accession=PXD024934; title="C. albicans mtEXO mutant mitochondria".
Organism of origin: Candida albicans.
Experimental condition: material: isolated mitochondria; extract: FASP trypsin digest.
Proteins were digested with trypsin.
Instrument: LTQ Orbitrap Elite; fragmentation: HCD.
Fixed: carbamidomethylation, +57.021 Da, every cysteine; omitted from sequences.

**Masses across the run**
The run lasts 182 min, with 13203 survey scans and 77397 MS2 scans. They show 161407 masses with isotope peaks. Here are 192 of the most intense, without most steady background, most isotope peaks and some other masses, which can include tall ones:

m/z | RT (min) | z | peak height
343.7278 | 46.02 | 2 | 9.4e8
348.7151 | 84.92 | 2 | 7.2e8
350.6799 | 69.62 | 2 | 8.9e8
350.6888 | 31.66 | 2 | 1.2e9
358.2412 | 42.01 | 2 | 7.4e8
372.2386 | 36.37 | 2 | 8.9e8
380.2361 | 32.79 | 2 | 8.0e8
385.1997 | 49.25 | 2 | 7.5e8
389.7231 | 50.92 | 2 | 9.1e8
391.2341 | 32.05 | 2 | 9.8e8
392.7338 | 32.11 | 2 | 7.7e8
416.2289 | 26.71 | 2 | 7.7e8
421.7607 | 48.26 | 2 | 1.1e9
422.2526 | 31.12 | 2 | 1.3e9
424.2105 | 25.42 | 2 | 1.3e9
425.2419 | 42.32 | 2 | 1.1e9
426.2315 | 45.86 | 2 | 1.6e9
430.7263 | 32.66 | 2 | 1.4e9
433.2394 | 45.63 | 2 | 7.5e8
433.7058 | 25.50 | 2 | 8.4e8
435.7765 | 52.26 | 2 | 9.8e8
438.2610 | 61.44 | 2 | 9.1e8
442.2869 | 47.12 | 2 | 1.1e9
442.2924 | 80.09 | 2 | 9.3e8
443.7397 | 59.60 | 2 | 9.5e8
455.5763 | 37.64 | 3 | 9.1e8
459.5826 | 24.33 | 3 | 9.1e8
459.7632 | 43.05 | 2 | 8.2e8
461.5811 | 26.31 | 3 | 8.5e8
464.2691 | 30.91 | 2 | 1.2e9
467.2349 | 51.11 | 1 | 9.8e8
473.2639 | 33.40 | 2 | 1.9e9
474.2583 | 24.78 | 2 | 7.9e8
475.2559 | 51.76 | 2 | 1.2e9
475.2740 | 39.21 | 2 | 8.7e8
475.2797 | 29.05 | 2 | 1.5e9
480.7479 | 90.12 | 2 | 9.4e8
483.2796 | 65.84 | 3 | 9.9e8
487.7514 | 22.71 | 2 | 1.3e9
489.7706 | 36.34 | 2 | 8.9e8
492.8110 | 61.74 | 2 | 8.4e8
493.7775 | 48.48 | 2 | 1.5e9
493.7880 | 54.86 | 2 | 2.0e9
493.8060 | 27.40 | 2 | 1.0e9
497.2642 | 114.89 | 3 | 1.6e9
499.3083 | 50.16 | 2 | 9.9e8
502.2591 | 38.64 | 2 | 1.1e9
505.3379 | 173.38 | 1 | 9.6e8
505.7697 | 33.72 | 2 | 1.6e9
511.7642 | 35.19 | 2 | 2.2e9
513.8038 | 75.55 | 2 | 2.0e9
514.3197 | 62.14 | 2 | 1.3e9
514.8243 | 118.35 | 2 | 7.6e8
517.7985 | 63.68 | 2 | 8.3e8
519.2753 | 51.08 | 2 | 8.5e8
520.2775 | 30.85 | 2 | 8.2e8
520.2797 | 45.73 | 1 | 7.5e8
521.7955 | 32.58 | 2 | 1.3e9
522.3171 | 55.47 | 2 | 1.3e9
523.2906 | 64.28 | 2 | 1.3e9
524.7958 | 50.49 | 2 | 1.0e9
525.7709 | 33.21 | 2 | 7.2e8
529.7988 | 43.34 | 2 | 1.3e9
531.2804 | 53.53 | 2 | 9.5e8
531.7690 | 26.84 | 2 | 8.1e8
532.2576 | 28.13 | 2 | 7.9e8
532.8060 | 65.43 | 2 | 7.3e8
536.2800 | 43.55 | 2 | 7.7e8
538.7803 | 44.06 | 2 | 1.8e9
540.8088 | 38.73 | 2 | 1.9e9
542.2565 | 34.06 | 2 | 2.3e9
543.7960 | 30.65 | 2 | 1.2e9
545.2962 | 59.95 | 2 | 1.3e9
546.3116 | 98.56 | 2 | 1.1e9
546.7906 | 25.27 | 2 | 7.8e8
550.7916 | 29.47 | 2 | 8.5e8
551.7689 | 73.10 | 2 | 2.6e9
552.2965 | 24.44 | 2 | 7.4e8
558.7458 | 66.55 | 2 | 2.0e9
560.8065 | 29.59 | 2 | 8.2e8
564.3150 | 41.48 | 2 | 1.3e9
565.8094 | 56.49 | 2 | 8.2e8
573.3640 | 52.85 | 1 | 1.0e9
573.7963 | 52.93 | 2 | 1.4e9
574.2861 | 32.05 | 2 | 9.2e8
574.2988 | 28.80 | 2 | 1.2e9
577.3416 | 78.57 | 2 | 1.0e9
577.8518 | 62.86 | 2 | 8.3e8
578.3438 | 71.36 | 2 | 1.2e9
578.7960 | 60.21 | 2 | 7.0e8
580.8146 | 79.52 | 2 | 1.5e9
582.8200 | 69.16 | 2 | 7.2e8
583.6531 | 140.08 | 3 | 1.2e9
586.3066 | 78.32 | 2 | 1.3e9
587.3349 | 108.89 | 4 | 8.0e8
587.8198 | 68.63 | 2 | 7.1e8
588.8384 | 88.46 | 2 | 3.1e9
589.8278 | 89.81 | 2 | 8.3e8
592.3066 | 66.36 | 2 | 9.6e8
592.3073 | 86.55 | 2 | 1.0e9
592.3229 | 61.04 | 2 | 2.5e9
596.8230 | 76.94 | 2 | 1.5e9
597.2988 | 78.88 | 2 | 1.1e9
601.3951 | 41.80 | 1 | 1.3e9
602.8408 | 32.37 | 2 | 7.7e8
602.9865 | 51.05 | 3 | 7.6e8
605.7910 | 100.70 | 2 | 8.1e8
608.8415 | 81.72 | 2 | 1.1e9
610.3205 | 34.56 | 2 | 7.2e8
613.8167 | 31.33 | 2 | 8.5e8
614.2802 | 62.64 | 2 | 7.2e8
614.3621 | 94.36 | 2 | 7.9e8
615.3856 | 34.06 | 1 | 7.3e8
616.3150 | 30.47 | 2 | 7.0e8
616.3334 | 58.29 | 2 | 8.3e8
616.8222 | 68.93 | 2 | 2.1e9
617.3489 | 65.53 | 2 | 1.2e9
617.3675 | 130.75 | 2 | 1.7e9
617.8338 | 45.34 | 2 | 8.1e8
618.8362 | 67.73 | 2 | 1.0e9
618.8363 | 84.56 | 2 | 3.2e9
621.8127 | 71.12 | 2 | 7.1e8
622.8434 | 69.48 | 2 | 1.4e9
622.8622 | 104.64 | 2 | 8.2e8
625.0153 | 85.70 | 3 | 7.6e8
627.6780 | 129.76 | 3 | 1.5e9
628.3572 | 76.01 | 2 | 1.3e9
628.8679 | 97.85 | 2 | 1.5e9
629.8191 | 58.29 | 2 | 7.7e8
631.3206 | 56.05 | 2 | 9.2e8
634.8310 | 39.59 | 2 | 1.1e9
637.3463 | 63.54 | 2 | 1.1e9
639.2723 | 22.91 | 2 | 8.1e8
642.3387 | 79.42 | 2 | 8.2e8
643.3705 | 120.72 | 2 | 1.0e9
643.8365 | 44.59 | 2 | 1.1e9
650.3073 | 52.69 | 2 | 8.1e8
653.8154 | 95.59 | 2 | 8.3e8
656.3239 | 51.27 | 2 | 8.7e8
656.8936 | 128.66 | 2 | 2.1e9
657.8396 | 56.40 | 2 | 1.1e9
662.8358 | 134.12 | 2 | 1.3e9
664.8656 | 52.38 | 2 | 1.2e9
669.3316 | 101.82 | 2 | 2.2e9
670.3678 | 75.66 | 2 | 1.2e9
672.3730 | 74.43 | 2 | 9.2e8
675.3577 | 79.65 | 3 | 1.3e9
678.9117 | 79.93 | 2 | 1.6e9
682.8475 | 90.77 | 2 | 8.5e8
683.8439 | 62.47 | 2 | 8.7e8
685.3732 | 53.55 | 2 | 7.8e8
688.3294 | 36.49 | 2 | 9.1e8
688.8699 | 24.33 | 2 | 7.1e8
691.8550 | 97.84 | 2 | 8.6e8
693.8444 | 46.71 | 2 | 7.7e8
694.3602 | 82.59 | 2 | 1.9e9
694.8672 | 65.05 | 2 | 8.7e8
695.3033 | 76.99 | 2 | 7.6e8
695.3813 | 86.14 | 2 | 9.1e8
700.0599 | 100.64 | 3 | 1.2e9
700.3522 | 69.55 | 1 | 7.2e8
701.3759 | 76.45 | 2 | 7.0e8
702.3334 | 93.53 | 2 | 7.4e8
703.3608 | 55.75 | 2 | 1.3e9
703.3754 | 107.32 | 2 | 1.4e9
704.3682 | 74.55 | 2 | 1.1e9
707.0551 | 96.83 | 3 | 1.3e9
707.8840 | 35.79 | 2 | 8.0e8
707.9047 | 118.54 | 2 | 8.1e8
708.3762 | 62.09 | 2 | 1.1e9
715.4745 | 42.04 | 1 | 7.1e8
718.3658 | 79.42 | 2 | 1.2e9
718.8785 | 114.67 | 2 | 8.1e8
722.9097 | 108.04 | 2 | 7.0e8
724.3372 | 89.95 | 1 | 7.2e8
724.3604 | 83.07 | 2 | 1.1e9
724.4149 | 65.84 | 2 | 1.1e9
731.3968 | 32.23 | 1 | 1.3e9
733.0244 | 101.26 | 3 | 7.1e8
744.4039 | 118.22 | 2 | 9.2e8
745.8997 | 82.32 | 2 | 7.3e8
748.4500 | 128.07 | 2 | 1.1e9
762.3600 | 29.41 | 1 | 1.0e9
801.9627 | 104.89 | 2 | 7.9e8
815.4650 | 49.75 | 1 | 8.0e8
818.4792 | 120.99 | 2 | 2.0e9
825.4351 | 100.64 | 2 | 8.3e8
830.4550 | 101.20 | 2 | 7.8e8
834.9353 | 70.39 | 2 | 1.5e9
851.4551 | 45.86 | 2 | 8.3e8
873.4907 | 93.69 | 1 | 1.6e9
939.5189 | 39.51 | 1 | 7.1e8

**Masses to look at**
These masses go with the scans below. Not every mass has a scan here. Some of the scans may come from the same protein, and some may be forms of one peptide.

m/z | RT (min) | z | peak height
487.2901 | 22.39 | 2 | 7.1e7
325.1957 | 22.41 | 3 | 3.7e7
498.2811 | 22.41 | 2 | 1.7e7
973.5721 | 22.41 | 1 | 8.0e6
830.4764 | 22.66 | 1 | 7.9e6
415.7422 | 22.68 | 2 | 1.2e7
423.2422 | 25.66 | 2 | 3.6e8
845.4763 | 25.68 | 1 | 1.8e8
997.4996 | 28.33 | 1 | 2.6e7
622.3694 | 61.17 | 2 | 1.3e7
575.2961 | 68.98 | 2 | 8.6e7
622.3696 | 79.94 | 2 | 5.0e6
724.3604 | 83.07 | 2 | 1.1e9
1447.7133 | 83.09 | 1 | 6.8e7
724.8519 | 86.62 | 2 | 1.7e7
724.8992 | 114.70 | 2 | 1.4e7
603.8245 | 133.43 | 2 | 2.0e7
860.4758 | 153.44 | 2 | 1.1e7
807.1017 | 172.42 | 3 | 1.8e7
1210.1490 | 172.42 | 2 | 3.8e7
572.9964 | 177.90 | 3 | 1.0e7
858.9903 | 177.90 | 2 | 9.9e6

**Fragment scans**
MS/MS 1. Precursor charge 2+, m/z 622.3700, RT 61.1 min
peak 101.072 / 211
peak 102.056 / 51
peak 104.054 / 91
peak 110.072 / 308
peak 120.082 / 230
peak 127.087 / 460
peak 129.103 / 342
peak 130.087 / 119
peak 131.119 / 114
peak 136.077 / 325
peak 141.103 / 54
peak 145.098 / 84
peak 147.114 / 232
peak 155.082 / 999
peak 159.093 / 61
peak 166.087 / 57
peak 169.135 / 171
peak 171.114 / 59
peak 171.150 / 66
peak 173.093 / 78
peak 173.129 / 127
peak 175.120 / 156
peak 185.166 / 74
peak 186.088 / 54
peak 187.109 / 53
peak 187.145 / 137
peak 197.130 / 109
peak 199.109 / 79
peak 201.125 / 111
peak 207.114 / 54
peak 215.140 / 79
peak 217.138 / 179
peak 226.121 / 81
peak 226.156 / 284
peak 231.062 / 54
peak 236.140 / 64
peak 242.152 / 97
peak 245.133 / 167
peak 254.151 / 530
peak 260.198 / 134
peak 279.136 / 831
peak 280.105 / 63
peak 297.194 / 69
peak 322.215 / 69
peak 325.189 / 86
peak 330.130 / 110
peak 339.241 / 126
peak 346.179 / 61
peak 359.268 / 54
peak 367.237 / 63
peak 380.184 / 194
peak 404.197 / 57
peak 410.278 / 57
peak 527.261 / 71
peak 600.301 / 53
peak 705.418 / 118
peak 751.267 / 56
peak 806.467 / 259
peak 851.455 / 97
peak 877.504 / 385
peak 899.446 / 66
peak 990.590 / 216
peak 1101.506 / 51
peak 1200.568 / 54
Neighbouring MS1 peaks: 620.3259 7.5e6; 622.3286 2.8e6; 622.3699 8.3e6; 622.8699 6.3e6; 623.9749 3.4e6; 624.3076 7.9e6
Candidate sequences:
1. GPVLATGSTTVLK (0.99)
Marked peaks:
m/z 127.087: a2+
m/z 129.103: y1-H2O+
m/z 130.087: y1-NH3+
m/z 147.114: y1+
m/z 155.082: b2+
m/z 226.156: a3+
m/z 236.140: b3-H2O+
m/z 254.151: b3+
m/z 260.198: y2+
m/z 339.241: a4+
m/z 359.268: y3+
m/z 367.237: b4+
m/z 705.418: y7+
m/z 806.467: y8+
m/z 877.504: y9+
m/z 990.590: y10+

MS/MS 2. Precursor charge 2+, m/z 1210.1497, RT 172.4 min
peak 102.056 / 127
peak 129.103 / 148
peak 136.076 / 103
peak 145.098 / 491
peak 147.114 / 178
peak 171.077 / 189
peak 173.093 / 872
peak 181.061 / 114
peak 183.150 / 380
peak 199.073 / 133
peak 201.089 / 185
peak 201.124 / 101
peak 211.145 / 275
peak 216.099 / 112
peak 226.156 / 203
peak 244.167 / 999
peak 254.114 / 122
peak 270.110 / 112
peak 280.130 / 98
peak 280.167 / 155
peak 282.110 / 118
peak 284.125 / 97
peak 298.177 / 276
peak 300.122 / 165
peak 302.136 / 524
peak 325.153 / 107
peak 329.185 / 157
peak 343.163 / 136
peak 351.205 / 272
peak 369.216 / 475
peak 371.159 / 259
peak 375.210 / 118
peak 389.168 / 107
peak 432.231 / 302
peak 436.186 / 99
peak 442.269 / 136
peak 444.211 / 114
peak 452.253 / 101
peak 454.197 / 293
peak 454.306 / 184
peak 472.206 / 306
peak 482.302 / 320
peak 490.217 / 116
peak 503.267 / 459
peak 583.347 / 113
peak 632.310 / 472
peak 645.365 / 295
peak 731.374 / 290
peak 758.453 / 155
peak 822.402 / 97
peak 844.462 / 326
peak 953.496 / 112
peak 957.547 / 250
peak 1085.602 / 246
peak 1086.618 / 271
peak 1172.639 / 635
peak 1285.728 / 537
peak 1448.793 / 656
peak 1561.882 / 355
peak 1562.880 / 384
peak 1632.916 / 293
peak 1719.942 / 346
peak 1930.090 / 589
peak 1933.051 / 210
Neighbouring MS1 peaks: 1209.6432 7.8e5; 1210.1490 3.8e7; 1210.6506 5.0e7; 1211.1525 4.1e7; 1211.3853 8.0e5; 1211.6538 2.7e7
Candidate sequences:
1. TAESTPLSALYLSQLLVEAGMPK (0.99)
Marked peaks:
m/z 102.056: imm E
m/z 129.103: y1-H2O+
m/z 136.076: imm Y
m/z 145.098: a2+
m/z 147.114: y1+
m/z 173.093: b2+
m/z 183.150: PL-CO internal
m/z 201.089: AE internal
m/z 201.124: LS internal
m/z 211.145: PL internal
m/z 216.099: SQ internal
m/z 226.156: y2-H2O+
m/z 244.167: y2+
m/z 280.167: PLS-H2O internal
m/z 284.125: b3-H2O+
m/z 298.177: PLS internal
m/z 302.136: b3+
m/z 329.185: LSQ internal
m/z 369.216: PLSA internal
m/z 371.159: b4-H2O+
m/z 375.210: y3+
m/z 389.168: b4+
m/z 432.231: y4+
m/z 442.269: LSQL internal
m/z 454.306: QLLV internal
m/z 472.206: b5-H2O+
m/z 482.302: PLSAL internal
m/z 490.217: b5+
m/z 503.267: y5+
m/z 632.310: y6+
m/z 645.365: PLSALY internal
m/z 731.374: y7+
m/z 844.462: y8+
m/z 953.496: b10-H2O+
m/z 957.547: y9+
m/z 1085.602: y10+
m/z 1172.639: y11+
m/z 1285.728: y12+
m/z 1448.793: y13+
m/z 1561.882: y14+
m/z 1562.880: y14+ M+1
m/z 1632.916: y15+
m/z 1719.942: y16+
m/z 1930.090: y18+

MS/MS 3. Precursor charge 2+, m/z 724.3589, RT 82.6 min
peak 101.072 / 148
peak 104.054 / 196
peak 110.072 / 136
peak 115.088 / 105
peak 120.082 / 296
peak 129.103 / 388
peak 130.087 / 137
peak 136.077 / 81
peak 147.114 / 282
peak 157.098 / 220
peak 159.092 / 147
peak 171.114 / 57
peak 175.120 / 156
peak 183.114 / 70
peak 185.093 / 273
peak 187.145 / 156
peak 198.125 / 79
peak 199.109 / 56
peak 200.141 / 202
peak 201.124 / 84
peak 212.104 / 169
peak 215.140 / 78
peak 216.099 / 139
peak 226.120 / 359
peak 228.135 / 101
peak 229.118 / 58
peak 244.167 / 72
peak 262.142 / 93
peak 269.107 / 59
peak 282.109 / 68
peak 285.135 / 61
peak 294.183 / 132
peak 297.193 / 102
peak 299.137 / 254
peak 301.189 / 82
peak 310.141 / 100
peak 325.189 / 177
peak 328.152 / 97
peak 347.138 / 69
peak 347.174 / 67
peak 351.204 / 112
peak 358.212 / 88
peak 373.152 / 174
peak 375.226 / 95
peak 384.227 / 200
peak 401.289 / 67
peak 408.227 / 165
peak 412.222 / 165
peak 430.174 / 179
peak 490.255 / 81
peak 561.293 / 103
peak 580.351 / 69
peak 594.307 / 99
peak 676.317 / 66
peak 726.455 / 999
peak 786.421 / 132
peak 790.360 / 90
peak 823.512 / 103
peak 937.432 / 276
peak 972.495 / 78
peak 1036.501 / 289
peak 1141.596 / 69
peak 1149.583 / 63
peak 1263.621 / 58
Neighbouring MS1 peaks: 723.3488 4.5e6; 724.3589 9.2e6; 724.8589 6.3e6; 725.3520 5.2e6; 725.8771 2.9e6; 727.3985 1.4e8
Candidate sequences:
1. SPNIVFNDADLDK (0.99)
Marked peaks:
m/z 120.082: imm F
m/z 129.103: y1-H2O+
m/z 130.087: y1-NH3+
m/z 147.114: y1+
m/z 157.098: a2+
m/z 185.093: b2+
m/z 262.142: y2+
m/z 282.109: b3-NH3+
m/z 299.137: b3+
m/z 325.189: PNI internal
m/z 375.226: y3+
m/z 384.227: a4+
m/z 412.222: b4+
m/z 490.255: y4+
m/z 561.293: y5+
m/z 676.317: y6+
m/z 790.360: y7+
m/z 937.432: y8+
m/z 1036.501: y9+
m/z 1149.583: y10+
m/z 1263.621: y11+

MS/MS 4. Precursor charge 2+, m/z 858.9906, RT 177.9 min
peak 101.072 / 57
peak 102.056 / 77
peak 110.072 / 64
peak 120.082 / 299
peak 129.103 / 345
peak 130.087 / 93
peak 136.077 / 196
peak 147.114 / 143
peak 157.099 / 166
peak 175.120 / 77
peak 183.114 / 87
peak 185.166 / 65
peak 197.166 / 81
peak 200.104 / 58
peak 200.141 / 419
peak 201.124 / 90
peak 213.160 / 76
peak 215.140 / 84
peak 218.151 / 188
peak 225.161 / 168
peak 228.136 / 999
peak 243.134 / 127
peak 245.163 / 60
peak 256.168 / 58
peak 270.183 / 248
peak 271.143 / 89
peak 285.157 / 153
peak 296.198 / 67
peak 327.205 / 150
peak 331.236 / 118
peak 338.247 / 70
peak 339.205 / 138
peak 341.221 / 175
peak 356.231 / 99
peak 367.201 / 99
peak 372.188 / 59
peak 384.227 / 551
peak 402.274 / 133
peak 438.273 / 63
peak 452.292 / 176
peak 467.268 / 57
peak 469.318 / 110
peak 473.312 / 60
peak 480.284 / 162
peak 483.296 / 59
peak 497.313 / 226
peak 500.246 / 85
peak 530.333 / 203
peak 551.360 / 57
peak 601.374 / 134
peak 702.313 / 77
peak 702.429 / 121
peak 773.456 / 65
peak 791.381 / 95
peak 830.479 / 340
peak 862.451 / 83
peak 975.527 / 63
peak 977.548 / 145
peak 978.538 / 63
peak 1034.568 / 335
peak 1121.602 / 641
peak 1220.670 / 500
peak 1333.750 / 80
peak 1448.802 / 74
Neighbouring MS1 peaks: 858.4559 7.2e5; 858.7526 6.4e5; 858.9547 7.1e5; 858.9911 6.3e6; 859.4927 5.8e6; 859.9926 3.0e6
Candidate sequences:
1. GVINIVSGFGATAGAAIAK (0.99)
Marked peaks:
m/z 120.082: imm F
m/z 129.103: a2+
m/z 130.087: y1-NH3+
m/z 147.114: y1+
m/z 157.099: b2+
m/z 185.166: VI-CO internal
m/z 200.104: AGA internal
m/z 200.141: y2-H2O+
m/z 201.124: y2-NH3+
m/z 213.160: VI internal
m/z 218.151: y2+
m/z 228.136: IN internal
m/z 256.168: AAI internal
m/z 270.183: b3+
m/z 271.143: AGAA internal
m/z 327.205: VIN internal
m/z 331.236: y3+
m/z 341.221: INI internal
m/z 356.231: a4+
m/z 367.201: b4-NH3+
m/z 384.227: b4+
m/z 402.274: y4+
m/z 469.318: a5+
m/z 473.312: y5+
m/z 480.284: b5-NH3+
m/z 497.313: b5+
m/z 530.333: y6+
m/z 601.374: y7+
m/z 773.456: y9+
m/z 830.479: y10+
m/z 977.548: y11+
m/z 1034.568: y12+
m/z 1121.602: y13+
m/z 1220.670: y14+
m/z 1333.750: y15+

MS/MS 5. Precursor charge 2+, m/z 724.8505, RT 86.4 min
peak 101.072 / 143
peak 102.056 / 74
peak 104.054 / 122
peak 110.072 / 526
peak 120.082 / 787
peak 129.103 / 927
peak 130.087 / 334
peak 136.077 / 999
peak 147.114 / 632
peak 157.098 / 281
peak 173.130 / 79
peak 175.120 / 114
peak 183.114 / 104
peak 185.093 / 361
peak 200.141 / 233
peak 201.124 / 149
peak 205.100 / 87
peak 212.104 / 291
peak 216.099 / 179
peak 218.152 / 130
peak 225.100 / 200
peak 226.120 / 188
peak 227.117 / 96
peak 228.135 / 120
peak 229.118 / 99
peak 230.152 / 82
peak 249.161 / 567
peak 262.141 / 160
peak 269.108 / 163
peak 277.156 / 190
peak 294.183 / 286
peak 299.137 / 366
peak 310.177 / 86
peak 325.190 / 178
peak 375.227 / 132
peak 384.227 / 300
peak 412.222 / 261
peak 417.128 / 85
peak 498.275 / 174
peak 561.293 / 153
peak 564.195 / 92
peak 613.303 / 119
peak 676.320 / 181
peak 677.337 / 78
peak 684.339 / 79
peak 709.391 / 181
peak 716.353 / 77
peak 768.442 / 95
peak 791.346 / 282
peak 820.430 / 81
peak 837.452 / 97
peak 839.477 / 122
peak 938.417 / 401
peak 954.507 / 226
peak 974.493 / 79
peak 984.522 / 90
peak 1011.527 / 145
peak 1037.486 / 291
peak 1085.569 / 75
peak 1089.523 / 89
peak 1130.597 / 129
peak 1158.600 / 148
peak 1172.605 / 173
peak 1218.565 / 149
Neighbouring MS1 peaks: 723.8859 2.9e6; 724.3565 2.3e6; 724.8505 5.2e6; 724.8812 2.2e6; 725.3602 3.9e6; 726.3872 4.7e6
Compared with scan 3, this peptide measures about 0.98 Da heavier. Shared peaks include scan 3's b2+, b3+, b4+, y1+, y2+, y3+, y5+ and y6+. Shifted by that mass: scan 3's y7+ to 791.346, y8+ to 938.417, y9+ to 1037.486.
Candidate sequences:
1. SPNIVFN[Deamidated]DADLDK (0.99)
Marked peaks:
m/z 120.082: imm F
m/z 129.103: y1-H2O+
m/z 130.087: y1-NH3+
m/z 147.114: y1+
m/z 157.098: a2+
m/z 185.093: b2+
m/z 262.141: y2+
m/z 299.137: b3+
m/z 325.190: PNI internal
m/z 375.227: y3+
m/z 384.227: a4+
m/z 412.222: b4+
m/z 417.128: N[Deamidated]DAD internal
m/z 561.293: y5+
m/z 676.320: y6+
m/z 791.346: y7+
m/z 938.417: y8+
m/z 1037.486: y9+

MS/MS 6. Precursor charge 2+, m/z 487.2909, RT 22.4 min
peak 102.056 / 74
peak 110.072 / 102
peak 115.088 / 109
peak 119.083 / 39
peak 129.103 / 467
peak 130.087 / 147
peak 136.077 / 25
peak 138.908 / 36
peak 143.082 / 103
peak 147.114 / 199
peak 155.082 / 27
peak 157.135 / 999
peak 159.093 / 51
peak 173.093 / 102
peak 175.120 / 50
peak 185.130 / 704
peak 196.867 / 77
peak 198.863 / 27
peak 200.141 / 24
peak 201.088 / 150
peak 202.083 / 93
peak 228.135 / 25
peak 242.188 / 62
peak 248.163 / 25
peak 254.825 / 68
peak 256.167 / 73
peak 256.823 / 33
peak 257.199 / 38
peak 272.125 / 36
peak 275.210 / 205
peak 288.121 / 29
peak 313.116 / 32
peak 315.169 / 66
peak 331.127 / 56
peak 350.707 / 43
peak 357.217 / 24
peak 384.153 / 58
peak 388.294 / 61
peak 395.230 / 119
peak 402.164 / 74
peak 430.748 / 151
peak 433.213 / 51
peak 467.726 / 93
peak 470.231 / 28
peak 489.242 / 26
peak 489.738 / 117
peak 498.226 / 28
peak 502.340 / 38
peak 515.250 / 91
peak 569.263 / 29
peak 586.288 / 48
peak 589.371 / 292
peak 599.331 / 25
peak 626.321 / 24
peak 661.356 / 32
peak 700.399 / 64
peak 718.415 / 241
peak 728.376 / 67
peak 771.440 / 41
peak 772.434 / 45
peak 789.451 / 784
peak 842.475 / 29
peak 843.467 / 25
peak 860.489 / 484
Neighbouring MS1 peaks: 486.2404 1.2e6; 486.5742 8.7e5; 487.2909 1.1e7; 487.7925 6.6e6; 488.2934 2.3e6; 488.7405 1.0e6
Candidate sequences:
1. LAAESNLKK (0.99)
Marked peaks:
m/z 102.056: imm E
m/z 115.088: AA-CO internal
m/z 129.103: y1-H2O+
m/z 130.087: y1-NH3+
m/z 143.082: AA internal
m/z 147.114: y1+
m/z 157.135: a2+
m/z 173.093: AE-CO internal
m/z 185.130: b2+
m/z 200.141: NL-CO internal
m/z 201.088: AE internal
m/z 202.083: SN internal
m/z 228.135: NL internal
m/z 242.188: LK internal
m/z 256.167: b3+
m/z 257.199: y2-H2O+
m/z 272.125: AAE internal
m/z 275.210: y2+
m/z 288.121: AES internal
m/z 313.116: ESN-H2O internal
m/z 315.169: SNL internal
m/z 331.127: ESN internal
m/z 350.707: y6-H2O++
m/z 388.294: y3+
m/z 395.230: y7++
m/z 402.164: AESN internal
m/z 430.748: y8++
m/z 502.340: y4+
m/z 569.263: b6-NH3+
m/z 586.288: b6+
m/z 589.371: y5+
m/z 700.399: y6-H2O+
m/z 718.415: y6+
m/z 771.440: y7-H2O+
m/z 789.451: y7+
m/z 842.475: y8-H2O+
m/z 843.467: y8-NH3+
m/z 860.489: y8+

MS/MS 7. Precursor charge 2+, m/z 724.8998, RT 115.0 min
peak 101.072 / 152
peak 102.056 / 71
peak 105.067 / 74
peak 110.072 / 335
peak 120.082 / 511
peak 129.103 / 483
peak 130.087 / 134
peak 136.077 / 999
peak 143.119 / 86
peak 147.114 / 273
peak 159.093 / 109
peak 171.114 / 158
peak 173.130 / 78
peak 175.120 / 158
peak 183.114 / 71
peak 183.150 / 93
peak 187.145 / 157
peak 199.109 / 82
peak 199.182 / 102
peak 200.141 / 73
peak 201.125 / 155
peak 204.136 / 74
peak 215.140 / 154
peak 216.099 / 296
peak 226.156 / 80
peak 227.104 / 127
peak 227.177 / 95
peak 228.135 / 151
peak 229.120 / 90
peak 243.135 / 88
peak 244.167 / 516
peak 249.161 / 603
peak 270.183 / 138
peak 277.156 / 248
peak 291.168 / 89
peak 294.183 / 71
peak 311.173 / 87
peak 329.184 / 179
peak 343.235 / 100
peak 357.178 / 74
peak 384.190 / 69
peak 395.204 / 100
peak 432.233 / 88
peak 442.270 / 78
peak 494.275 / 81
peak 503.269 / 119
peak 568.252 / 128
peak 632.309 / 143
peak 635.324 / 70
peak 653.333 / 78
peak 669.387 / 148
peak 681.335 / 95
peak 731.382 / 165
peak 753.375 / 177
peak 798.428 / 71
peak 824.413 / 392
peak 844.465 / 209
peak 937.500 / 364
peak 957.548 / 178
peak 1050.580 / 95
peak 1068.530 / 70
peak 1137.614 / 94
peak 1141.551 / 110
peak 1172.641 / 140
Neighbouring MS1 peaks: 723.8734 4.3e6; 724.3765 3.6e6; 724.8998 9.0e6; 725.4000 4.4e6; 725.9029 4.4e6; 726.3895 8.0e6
Relative to scan 2, this peptide measures about 970.50 Da lighter. Shared peaks include that scan's y2+, y4+, y5+, y6+, y7+, y8+, y9+ and y11+.
Candidate sequences:
1. YLSQLLVEAGMPK (0.99)
Marked peaks:
m/z 101.072: imm Q
m/z 102.056: imm E
m/z 129.103: y1-H2O+
m/z 130.087: y1-NH3+
m/z 136.077: imm Y
m/z 147.114: y1+
m/z 226.156: y2-H2O+
m/z 244.167: y2+
m/z 249.161: a2+
m/z 277.156: b2+
m/z 311.173: LSQ-H2O internal
m/z 329.184: LSQ internal
m/z 357.178: VEAG internal
m/z 432.233: y4+
m/z 442.270: LSQL internal
m/z 503.269: y5+
m/z 632.309: y6+
m/z 731.382: y7+
m/z 844.465: y8+
m/z 957.548: y9+
m/z 1172.641: y11+

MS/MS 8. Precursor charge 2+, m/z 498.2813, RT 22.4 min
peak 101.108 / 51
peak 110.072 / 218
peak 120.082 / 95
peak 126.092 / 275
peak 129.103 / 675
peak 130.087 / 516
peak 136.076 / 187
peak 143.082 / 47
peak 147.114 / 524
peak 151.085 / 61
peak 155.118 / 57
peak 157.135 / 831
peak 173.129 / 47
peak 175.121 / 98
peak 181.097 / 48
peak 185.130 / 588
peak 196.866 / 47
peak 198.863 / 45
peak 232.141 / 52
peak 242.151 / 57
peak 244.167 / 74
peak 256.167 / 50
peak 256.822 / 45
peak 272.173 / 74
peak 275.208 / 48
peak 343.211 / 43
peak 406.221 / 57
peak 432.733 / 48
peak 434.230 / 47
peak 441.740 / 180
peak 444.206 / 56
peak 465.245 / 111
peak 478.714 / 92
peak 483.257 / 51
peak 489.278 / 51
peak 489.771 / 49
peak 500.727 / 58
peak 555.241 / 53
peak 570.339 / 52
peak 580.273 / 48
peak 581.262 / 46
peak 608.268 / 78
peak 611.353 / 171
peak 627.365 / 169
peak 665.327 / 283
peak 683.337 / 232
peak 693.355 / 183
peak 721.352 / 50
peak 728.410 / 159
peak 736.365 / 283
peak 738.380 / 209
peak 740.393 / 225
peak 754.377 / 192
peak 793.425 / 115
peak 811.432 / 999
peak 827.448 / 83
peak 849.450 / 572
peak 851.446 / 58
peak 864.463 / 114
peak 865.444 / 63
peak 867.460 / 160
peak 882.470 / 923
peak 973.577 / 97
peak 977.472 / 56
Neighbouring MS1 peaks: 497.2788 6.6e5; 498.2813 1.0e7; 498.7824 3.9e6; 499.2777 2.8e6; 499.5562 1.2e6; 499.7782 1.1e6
Relative to scan 6, the neutral mass is about 21.98 Da heavier. Shared peaks include scan 6's b2+, b3+, y1+ and y2+. Moved by the same mass, divided by the ion's charge: that scan's b6+ to 608.268, y6+ to 740.393, y7+ to 811.432, y7++ to 406.221, y8+ to 882.470.
Candidate sequences:
1. LAAESNLKK + a sodium ion in place of a proton (+21.982 Da) (site open) (0.90)
Marked peaks:
m/z 101.108: imm K
m/z 129.103: y1-H2O+
m/z 130.087: y1-NH3+
m/z 143.082: AA internal
m/z 147.114: y1+
m/z 157.135: a2+
m/z 185.130: b2+
m/z 256.167: b3+
m/z 275.208: y2+
m/z 406.221: y7++
m/z 432.733: y8-H2O++
m/z 441.740: y8++
m/z 489.278: parent-H2O++
m/z 489.771: parent-NH3++
m/z 580.273: a6+
m/z 608.268: b6+
m/z 693.355: a7+
m/z 721.352: b7+
m/z 740.393: y6+
m/z 793.425: y7-H2O+
m/z 811.432: y7+
m/z 849.450: b8+
m/z 864.463: y8-H2O+
m/z 865.444: y8-NH3+
m/z 882.470: y8+

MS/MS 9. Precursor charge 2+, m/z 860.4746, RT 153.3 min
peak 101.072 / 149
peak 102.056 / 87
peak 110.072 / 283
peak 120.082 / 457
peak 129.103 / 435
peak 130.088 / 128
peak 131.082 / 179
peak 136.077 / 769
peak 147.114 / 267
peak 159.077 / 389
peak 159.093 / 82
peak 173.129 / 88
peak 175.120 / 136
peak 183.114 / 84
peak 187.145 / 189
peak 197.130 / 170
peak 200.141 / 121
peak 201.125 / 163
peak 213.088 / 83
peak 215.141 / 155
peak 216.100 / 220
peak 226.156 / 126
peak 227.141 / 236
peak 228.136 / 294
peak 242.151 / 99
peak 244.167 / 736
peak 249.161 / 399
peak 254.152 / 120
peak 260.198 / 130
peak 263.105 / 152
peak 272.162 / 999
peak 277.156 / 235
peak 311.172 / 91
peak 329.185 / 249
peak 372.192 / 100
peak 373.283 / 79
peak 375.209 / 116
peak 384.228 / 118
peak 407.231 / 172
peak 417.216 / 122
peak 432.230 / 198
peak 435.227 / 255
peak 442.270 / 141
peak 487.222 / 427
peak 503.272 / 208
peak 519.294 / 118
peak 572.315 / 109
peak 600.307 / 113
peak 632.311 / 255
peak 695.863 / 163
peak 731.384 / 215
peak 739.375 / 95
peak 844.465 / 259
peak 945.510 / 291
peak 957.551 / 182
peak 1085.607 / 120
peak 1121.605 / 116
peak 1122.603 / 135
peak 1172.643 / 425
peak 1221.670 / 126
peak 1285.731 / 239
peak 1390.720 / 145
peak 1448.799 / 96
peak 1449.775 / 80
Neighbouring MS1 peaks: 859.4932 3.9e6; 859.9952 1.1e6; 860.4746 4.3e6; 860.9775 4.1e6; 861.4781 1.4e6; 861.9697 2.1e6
Against scan 7, the neutral mass is about 271.15 Da heavier. Shared peaks include scan 7's y2+, y4+, y5+, y6+, y7+, y8+, y9+ and y11+.
Candidate sequences:
1. SALYLSQLLVEAGMPK (0.99)
Marked peaks:
m/z 101.072: imm Q
m/z 102.056: imm E
m/z 129.103: y1-H2O+
m/z 130.088: y1-NH3+
m/z 131.082: a2+
m/z 136.077: imm Y
m/z 147.114: y1+
m/z 159.077: b2+
m/z 173.129: LS-CO internal
m/z 183.114: LS-H2O internal
m/z 201.125: LS internal
m/z 216.100: SQ internal
m/z 226.156: y2-H2O+
m/z 227.141: y2-NH3+
m/z 242.151: QL internal
m/z 244.167: y2+
m/z 249.161: LY-CO internal
m/z 254.152: b3-H2O+
m/z 272.162: b3+
m/z 277.156: LY internal
m/z 311.172: LSQ-H2O internal
m/z 329.185: LSQ internal
m/z 375.209: y3+
m/z 407.231: a4+
m/z 417.216: b4-H2O+
m/z 432.230: y4+
m/z 435.227: b4+
m/z 442.270: LSQL internal
m/z 503.272: y5+
m/z 632.311: y6+
m/z 731.384: y7+
m/z 844.465: y8+
m/z 957.551: y9+
m/z 1085.607: y10+
m/z 1172.643: y11+
m/z 1285.731: y12+
m/z 1448.799: y13+

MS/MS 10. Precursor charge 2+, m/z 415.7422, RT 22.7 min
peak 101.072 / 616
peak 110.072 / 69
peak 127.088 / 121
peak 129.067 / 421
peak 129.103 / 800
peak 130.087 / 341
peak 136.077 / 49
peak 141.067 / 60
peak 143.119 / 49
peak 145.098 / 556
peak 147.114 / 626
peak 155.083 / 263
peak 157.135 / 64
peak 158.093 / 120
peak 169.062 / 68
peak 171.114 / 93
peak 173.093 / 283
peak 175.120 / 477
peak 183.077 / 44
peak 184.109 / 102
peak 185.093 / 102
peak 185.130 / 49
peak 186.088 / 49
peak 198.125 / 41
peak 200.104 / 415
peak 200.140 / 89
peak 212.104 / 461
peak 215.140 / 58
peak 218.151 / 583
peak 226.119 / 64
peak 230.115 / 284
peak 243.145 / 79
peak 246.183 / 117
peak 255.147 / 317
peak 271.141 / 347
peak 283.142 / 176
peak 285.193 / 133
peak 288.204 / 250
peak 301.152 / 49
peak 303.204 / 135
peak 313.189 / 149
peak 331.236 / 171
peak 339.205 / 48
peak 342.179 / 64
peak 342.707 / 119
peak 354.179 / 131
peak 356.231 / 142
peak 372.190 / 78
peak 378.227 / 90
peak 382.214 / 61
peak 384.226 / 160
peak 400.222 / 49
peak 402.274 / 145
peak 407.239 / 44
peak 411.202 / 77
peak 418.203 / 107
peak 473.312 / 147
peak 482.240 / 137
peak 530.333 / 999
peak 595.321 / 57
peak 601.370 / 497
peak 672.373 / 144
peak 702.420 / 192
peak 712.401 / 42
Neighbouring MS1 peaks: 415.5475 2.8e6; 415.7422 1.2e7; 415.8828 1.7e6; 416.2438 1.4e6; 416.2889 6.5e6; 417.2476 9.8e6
Compared with scan 4, this peptide measures about 886.50 Da lighter. The peaks in common include scan 4's y1+, y2+, y3+, y4+, y5+, y6+ and y7+.
Candidate sequences:
1. GATAGAAIAK (0.99)
Marked peaks:
m/z 101.072: a2+
m/z 129.067: b2+
m/z 129.103: y1-H2O+
m/z 130.087: y1-NH3+
m/z 145.098: AT-CO internal
m/z 147.114: y1+
m/z 155.083: AT-H2O internal
m/z 157.135: AI-CO internal
m/z 173.093: AT internal
m/z 185.130: AI internal
m/z 200.104: AGA internal
m/z 200.140: y2-H2O+
m/z 212.104: b3-H2O+
m/z 218.151: y2+
m/z 230.115: b3+
m/z 271.141: AGAA internal
m/z 283.142: b4-H2O+
m/z 301.152: b4+
m/z 313.189: GAAI internal
m/z 331.236: y3+
m/z 342.707: y8-H2O++
m/z 378.227: y9-H2O++
m/z 402.274: y4+
m/z 411.202: b6-H2O+
m/z 473.312: y5+
m/z 482.240: b7-H2O+
m/z 530.333: y6+
m/z 595.321: b8-H2O+
m/z 601.370: y7+
m/z 702.420: y8+

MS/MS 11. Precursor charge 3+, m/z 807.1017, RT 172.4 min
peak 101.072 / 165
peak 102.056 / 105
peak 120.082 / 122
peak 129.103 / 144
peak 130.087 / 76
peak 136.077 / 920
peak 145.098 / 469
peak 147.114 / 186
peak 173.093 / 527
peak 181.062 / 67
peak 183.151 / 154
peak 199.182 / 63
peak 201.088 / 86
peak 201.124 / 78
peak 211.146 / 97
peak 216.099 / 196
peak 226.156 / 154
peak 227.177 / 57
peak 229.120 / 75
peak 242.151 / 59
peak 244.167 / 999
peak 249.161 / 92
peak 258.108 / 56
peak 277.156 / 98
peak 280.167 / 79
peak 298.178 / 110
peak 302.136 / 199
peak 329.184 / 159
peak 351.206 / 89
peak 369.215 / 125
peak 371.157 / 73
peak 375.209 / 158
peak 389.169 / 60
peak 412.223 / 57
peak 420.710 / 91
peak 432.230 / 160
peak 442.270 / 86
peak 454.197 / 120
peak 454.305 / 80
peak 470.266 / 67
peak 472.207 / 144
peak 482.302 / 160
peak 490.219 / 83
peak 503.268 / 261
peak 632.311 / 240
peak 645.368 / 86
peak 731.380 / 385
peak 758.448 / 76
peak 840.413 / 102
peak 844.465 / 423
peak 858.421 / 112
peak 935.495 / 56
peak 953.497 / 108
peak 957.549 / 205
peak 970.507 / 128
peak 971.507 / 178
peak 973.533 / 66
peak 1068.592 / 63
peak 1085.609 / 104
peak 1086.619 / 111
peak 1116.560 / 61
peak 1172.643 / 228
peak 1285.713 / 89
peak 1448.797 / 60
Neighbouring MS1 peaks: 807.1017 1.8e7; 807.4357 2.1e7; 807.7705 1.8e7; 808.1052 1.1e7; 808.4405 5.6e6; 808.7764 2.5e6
Same neutral mass as scan 2, at another charge and at about the same time. The peaks in common include scan 2's y5+, y6+, y7+, y8+, y9+, y10+, y11+ and y13+.
Candidate sequences:
1. TAESTPLSALYLSQLLVEAGMPK (0.99)
Marked peaks:
m/z 101.072: imm Q
m/z 102.056: imm E
m/z 129.103: y1-H2O+
m/z 130.087: y1-NH3+
m/z 136.077: imm Y
m/z 145.098: a2+
m/z 147.114: y1+
m/z 173.093: b2+
m/z 183.151: PL-CO internal
m/z 199.182: LL-CO internal
m/z 201.088: AE internal
m/z 201.124: LS internal
m/z 211.146: PL internal
m/z 216.099: SQ internal
m/z 226.156: y2-H2O+
m/z 227.177: LL internal
m/z 229.120: VE internal
m/z 242.151: QL internal
m/z 244.167: y2+
m/z 249.161: LY-CO internal
m/z 258.108: EAG internal
m/z 277.156: LY internal
m/z 280.167: PLS-H2O internal
m/z 298.178: PLS internal
m/z 302.136: b3+
m/z 329.184: LSQ internal
m/z 369.215: PLSA internal
m/z 371.157: b4-H2O+
m/z 375.209: y3+
m/z 389.169: b4+
m/z 432.230: y4+
m/z 442.270: LSQL internal
m/z 454.305: QLLV internal
m/z 472.207: b5-H2O+
m/z 482.302: PLSAL internal
m/z 490.219: b5+
m/z 503.268: y5+
m/z 632.311: y6+
m/z 645.368: PLSALY internal
m/z 731.380: y7+
m/z 840.413: b9-H2O+
m/z 844.465: y8+
m/z 858.421: b9+
m/z 953.497: b10-H2O+
m/z 957.549: y9+
m/z 971.507: b10+
m/z 1085.609: y10+
m/z 1086.619: y10+ M+1
m/z 1116.560: b11-H2O+
m/z 1172.643: y11+
m/z 1448.797: y13+

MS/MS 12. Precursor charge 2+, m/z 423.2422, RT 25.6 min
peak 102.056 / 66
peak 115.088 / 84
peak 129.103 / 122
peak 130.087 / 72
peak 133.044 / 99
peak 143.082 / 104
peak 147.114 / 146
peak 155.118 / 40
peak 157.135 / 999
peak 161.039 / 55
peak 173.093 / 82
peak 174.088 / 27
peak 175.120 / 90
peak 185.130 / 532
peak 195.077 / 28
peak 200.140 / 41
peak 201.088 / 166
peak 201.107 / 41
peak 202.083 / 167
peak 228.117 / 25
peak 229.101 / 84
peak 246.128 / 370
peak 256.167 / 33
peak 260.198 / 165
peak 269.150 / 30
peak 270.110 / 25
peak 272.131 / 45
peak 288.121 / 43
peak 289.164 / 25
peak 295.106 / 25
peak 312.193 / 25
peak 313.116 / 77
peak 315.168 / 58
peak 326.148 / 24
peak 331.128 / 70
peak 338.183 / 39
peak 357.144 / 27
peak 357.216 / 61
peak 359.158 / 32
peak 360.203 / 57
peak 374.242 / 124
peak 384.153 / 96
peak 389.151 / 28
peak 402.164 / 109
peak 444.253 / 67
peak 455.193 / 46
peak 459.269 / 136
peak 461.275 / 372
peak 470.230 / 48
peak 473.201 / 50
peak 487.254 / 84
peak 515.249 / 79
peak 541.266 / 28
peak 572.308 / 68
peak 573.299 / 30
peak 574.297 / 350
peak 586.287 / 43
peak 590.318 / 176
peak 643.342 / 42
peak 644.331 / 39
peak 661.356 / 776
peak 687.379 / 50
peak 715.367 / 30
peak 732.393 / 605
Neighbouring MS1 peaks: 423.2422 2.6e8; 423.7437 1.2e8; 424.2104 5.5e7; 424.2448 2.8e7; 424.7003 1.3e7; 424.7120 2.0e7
Relative to scan 6, the neutral mass is about 128.10 Da lighter. Recurring here: that scan's b2+, b3+, b6+ and y1+. Shifted by that mass: that scan's y3+ to 260.198 (y2+ here), y4+ to 374.242 (y3+ here), y5+ to 461.275 (y4+ here), y6+ to 590.318 (y5+ here), y7+ to 661.356 (y6+ here).
Candidate sequences:
1. LAAESNLK (0.99)
Marked peaks:
m/z 102.056: imm E
m/z 115.088: AA-CO internal
m/z 129.103: y1-H2O+
m/z 130.087: y1-NH3+
m/z 143.082: AA internal
m/z 147.114: y1+
m/z 157.135: a2+
m/z 173.093: AE-CO internal
m/z 174.088: SN-CO internal
m/z 185.130: b2+
m/z 201.088: AE internal
m/z 202.083: SN internal
m/z 256.167: b3+
m/z 260.198: y2+
m/z 270.110: AES-H2O internal
m/z 288.121: AES internal
m/z 313.116: ESN-H2O internal
m/z 315.168: SNL internal
m/z 331.128: ESN internal
m/z 357.216: y3-NH3+
m/z 359.158: AAES internal
m/z 374.242: y3+
m/z 402.164: AESN internal
m/z 444.253: y4-NH3+
m/z 461.275: y4+
m/z 572.308: y5-H2O+
m/z 586.287: b6+
m/z 590.318: y5+
m/z 643.342: y6-H2O+
m/z 644.331: y6-NH3+
m/z 661.356: y6+
m/z 715.367: y7-NH3+
m/z 732.393: y7+
Probable co-eluting peptide: CIDVANR, 2+, precursor 424.21. Ions: y1+ 175.120, y2+ 289.164, y3+ 360.203, b3+ 389.151, y4+ 459.269, y5+ 574.297, y6+ 687.379

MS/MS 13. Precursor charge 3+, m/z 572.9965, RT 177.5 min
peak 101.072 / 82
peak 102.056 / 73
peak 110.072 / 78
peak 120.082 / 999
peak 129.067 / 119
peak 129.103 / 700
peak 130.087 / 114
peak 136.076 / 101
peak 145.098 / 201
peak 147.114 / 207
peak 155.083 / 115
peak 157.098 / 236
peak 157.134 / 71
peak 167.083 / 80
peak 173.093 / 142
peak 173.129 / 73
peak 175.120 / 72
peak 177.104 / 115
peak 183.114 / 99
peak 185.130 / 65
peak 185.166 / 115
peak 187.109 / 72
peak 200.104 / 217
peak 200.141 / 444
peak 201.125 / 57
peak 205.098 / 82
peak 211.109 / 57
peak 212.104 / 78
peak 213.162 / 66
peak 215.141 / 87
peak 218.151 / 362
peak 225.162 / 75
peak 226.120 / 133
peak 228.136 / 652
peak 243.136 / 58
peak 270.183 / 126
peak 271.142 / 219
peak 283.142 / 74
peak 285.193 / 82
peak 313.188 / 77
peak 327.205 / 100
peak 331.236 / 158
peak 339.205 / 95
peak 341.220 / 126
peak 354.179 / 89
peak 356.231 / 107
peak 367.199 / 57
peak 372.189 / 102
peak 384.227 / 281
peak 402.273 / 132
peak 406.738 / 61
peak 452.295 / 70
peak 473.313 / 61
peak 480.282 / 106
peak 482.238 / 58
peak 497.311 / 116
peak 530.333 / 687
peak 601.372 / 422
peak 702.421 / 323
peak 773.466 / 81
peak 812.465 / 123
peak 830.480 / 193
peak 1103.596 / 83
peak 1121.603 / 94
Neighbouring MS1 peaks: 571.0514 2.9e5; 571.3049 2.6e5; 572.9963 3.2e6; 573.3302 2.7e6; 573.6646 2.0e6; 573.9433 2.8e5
Same neutral mass as scan 4, in a different charge state and at about the same time. The peaks in common include scan 4's y2+, y3+, y4+, y5+, y6+, y7+, y10+ and y13+.
Candidate sequences:
1. GVINIVSGFGATAGAAIAK (0.99)
Marked peaks:
m/z 101.072: GA-CO internal
m/z 120.082: imm F
m/z 129.067: GA internal
m/z 129.103: a2+
m/z 130.087: y1-NH3+
m/z 145.098: AT-CO internal
m/z 147.114: y1+
m/z 155.083: AT-H2O internal
m/z 157.098: b2+
m/z 157.134: AI-CO internal
m/z 173.093: AT internal
m/z 177.104: GF-CO internal
m/z 185.130: AI internal
m/z 185.166: VI-CO internal
m/z 187.109: VS internal
m/z 200.104: AGA internal
m/z 200.141: y2-H2O+
m/z 201.125: y2-NH3+
m/z 205.098: GF internal
m/z 213.162: VI internal
m/z 218.151: y2+
m/z 228.136: IN internal
m/z 270.183: b3+
m/z 271.142: AGAA internal
m/z 313.188: GAAI internal
m/z 327.205: VIN internal
m/z 331.236: y3+
m/z 341.220: INI internal
m/z 356.231: a4+
m/z 367.199: b4-NH3+
m/z 384.227: b4+
m/z 402.273: y4+
m/z 406.738: y10-H2O++
m/z 473.313: y5+
m/z 480.282: b5-NH3+
m/z 497.311: b5+
m/z 530.333: y6+
m/z 601.372: y7+
m/z 702.421: y8+
m/z 812.465: y10-H2O+
m/z 830.480: y10+
m/z 1103.596: y13-H2O+
m/z 1121.603: y13+

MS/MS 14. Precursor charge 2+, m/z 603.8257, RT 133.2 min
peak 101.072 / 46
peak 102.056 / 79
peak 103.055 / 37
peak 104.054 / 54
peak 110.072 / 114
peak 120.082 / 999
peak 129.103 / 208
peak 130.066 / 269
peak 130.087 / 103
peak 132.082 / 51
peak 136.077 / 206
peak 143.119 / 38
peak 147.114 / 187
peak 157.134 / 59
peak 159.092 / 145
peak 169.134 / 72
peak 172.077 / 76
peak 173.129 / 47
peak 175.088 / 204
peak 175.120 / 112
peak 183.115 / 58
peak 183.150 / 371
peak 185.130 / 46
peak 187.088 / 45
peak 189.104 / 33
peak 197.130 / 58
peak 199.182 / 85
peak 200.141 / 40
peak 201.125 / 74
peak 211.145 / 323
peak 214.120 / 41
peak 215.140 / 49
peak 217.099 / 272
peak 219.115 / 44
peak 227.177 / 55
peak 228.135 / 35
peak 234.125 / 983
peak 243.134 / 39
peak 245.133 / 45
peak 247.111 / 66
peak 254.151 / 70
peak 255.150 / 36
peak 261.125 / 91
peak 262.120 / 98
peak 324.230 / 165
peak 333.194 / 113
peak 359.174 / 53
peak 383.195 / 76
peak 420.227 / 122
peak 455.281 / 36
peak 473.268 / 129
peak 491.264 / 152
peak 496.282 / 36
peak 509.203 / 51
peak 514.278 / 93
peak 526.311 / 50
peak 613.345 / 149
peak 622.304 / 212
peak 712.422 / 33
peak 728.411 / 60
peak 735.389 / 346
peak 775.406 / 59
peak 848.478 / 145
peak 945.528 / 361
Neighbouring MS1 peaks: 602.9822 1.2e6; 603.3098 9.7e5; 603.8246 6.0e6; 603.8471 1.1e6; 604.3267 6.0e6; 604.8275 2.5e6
Candidate sequences:
1. NFPLLMASWK (0.99)
Marked peaks:
m/z 104.054: imm M
m/z 120.082: imm F
m/z 129.103: y1-H2O+
m/z 130.087: y1-NH3+
m/z 147.114: y1+
m/z 159.092: imm W
m/z 183.150: PL-CO internal
m/z 199.182: LL-CO internal
m/z 211.145: PL internal
m/z 227.177: LL internal
m/z 234.125: a2+
m/z 245.133: LM internal
m/z 262.120: b2+
m/z 324.230: PLL internal
m/z 333.194: y2+
m/z 359.174: b3+
m/z 420.227: y3+
m/z 473.268: y8++
m/z 491.264: y4+
m/z 526.311: PLLMA internal
m/z 613.345: PLLMAS internal
m/z 622.304: y5+
m/z 735.389: y6+
m/z 848.478: y7+
m/z 945.528: y8+

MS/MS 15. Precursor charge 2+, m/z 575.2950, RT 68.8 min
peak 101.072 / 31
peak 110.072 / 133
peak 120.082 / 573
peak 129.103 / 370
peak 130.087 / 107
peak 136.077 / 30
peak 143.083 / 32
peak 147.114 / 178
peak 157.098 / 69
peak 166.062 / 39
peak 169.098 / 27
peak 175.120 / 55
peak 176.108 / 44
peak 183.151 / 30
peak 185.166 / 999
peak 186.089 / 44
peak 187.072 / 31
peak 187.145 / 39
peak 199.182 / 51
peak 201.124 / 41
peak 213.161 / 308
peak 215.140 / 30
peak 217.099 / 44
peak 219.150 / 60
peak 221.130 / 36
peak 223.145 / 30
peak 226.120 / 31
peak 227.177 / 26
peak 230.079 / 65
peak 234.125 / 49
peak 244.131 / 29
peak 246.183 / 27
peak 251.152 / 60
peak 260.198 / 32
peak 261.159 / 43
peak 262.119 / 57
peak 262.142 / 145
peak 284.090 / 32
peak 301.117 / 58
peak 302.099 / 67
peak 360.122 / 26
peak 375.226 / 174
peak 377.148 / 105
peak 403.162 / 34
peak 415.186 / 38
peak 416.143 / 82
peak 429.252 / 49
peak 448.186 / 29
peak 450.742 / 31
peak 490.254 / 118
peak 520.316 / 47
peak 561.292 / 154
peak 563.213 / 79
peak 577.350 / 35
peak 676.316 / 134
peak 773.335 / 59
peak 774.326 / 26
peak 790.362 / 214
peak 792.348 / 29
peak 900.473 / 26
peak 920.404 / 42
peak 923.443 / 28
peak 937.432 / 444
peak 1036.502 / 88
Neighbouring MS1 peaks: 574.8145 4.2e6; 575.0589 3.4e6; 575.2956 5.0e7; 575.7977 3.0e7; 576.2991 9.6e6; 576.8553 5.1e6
Against scan 3, the neutral mass is about 298.13 Da lighter. Recurring here: scan 3's y2+, y3+, y4+, y5+, y6+, y7+, y8+ and y9+.
Candidate sequences:
1. IVFNDADLDK (0.99)
Marked peaks:
m/z 120.082: imm F
m/z 129.103: y1-H2O+
m/z 130.087: y1-NH3+
m/z 147.114: y1+
m/z 185.166: a2+
m/z 187.072: DA internal
m/z 213.161: b2+
m/z 230.079: ND internal
m/z 234.125: FN-CO internal
m/z 244.131: y2-H2O+
m/z 262.119: FN internal
m/z 262.142: y2+
m/z 301.117: NDA internal
m/z 302.099: DAD internal
m/z 375.226: y3+
m/z 377.148: FND internal
m/z 415.186: DADL internal
m/z 416.143: NDAD internal
m/z 448.186: FNDA internal
m/z 490.254: y4+
m/z 561.292: y5+
m/z 676.316: y6+
m/z 773.335: y7-NH3+
m/z 790.362: y7+
m/z 920.404: y8-NH3+
m/z 937.432: y8+
m/z 1036.502: y9+

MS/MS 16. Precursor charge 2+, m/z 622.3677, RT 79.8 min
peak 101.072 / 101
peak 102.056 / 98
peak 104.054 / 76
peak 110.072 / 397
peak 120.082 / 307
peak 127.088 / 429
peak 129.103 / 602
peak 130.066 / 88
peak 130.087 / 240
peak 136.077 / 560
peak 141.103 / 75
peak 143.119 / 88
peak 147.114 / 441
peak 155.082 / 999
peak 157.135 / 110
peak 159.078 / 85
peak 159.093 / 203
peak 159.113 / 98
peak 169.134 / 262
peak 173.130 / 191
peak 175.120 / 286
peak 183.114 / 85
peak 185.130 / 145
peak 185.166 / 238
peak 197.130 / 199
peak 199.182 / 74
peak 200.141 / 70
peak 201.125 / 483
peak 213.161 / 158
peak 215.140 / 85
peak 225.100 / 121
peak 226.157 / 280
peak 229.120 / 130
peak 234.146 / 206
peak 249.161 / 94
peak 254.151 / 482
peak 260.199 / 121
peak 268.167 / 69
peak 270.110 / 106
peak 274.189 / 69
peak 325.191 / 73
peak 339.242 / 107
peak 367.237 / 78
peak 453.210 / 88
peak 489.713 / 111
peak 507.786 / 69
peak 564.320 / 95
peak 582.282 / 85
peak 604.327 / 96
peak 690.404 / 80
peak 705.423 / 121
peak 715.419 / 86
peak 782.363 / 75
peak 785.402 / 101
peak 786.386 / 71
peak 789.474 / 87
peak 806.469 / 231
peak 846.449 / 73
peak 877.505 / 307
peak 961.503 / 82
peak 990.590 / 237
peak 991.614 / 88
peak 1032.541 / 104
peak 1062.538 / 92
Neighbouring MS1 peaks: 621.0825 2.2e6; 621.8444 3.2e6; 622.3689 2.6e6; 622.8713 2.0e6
The same precursor as scan 1, but 19 min later. Shared peaks include scan 1's b3+, b4+, y1+, y2+, y7+, y8+, y9+ and y10+.
Candidate sequences:
1. GPVLATGSTTVLK (0.99)
Marked peaks:
m/z 127.088: a2+
m/z 129.103: y1-H2O+
m/z 130.087: y1-NH3+
m/z 147.114: y1+
m/z 155.082: b2+
m/z 226.157: a3+
m/z 254.151: b3+
m/z 260.199: y2+
m/z 339.242: a4+
m/z 367.237: b4+
m/z 705.423: y7+
m/z 806.469: y8+
m/z 877.505: y9+
m/z 990.590: y10+

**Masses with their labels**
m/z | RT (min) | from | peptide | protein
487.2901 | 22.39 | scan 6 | LAAESNLKK | ALD5
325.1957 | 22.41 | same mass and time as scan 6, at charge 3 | LAAESNLKK | ALD5
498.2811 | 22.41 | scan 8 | LAAESNLKK + a sodium ion in place of a proton (+21.982 Da) (site open) | ALD5
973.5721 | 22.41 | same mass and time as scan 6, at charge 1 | LAAESNLKK | ALD5
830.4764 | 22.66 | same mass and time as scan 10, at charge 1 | GATAGAAIAK | ALD5
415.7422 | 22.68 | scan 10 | GATAGAAIAK | ALD5
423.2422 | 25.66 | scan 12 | LAAESNLK | ALD5
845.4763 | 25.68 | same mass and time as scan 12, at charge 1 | LAAESNLK | ALD5
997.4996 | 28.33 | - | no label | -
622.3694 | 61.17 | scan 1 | GPVLATGSTTVLK | ALD5
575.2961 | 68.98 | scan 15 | IVFNDADLDK | ALD5
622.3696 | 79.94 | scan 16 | GPVLATGSTTVLK | ALD5
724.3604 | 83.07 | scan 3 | SPNIVFNDADLDK | ALD5
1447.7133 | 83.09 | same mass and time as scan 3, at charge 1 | SPNIVFNDADLDK | ALD5
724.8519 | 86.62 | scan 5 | SPNIVFN[Deamidated]DADLDK | ALD5
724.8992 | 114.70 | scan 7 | YLSQLLVEAGMPK | ALD5
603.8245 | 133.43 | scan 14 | NFPLLMASWK | ALD5
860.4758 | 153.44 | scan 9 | SALYLSQLLVEAGMPK | ALD5
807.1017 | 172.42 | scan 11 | TAESTPLSALYLSQLLVEAGMPK | ALD5
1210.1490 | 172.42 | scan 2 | TAESTPLSALYLSQLLVEAGMPK | ALD5
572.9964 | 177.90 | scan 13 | GVINIVSGFGATAGAAIAK | ALD5
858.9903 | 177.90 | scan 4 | GVINIVSGFGATAGAAIAK | ALD5

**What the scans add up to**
- Scans 1, 2, 3, 4, 5, 6, 7, 8, 9, 10, 11, 12, 13, 14, 15 and 16: 11 peptides of Aldehyde dehydrogenase (NAD(P)(+)) (ALD5, A0A1D8PGT5). These scans cover residues 169-178, 180-234, 256-264 and 273-285 of its 499 residues.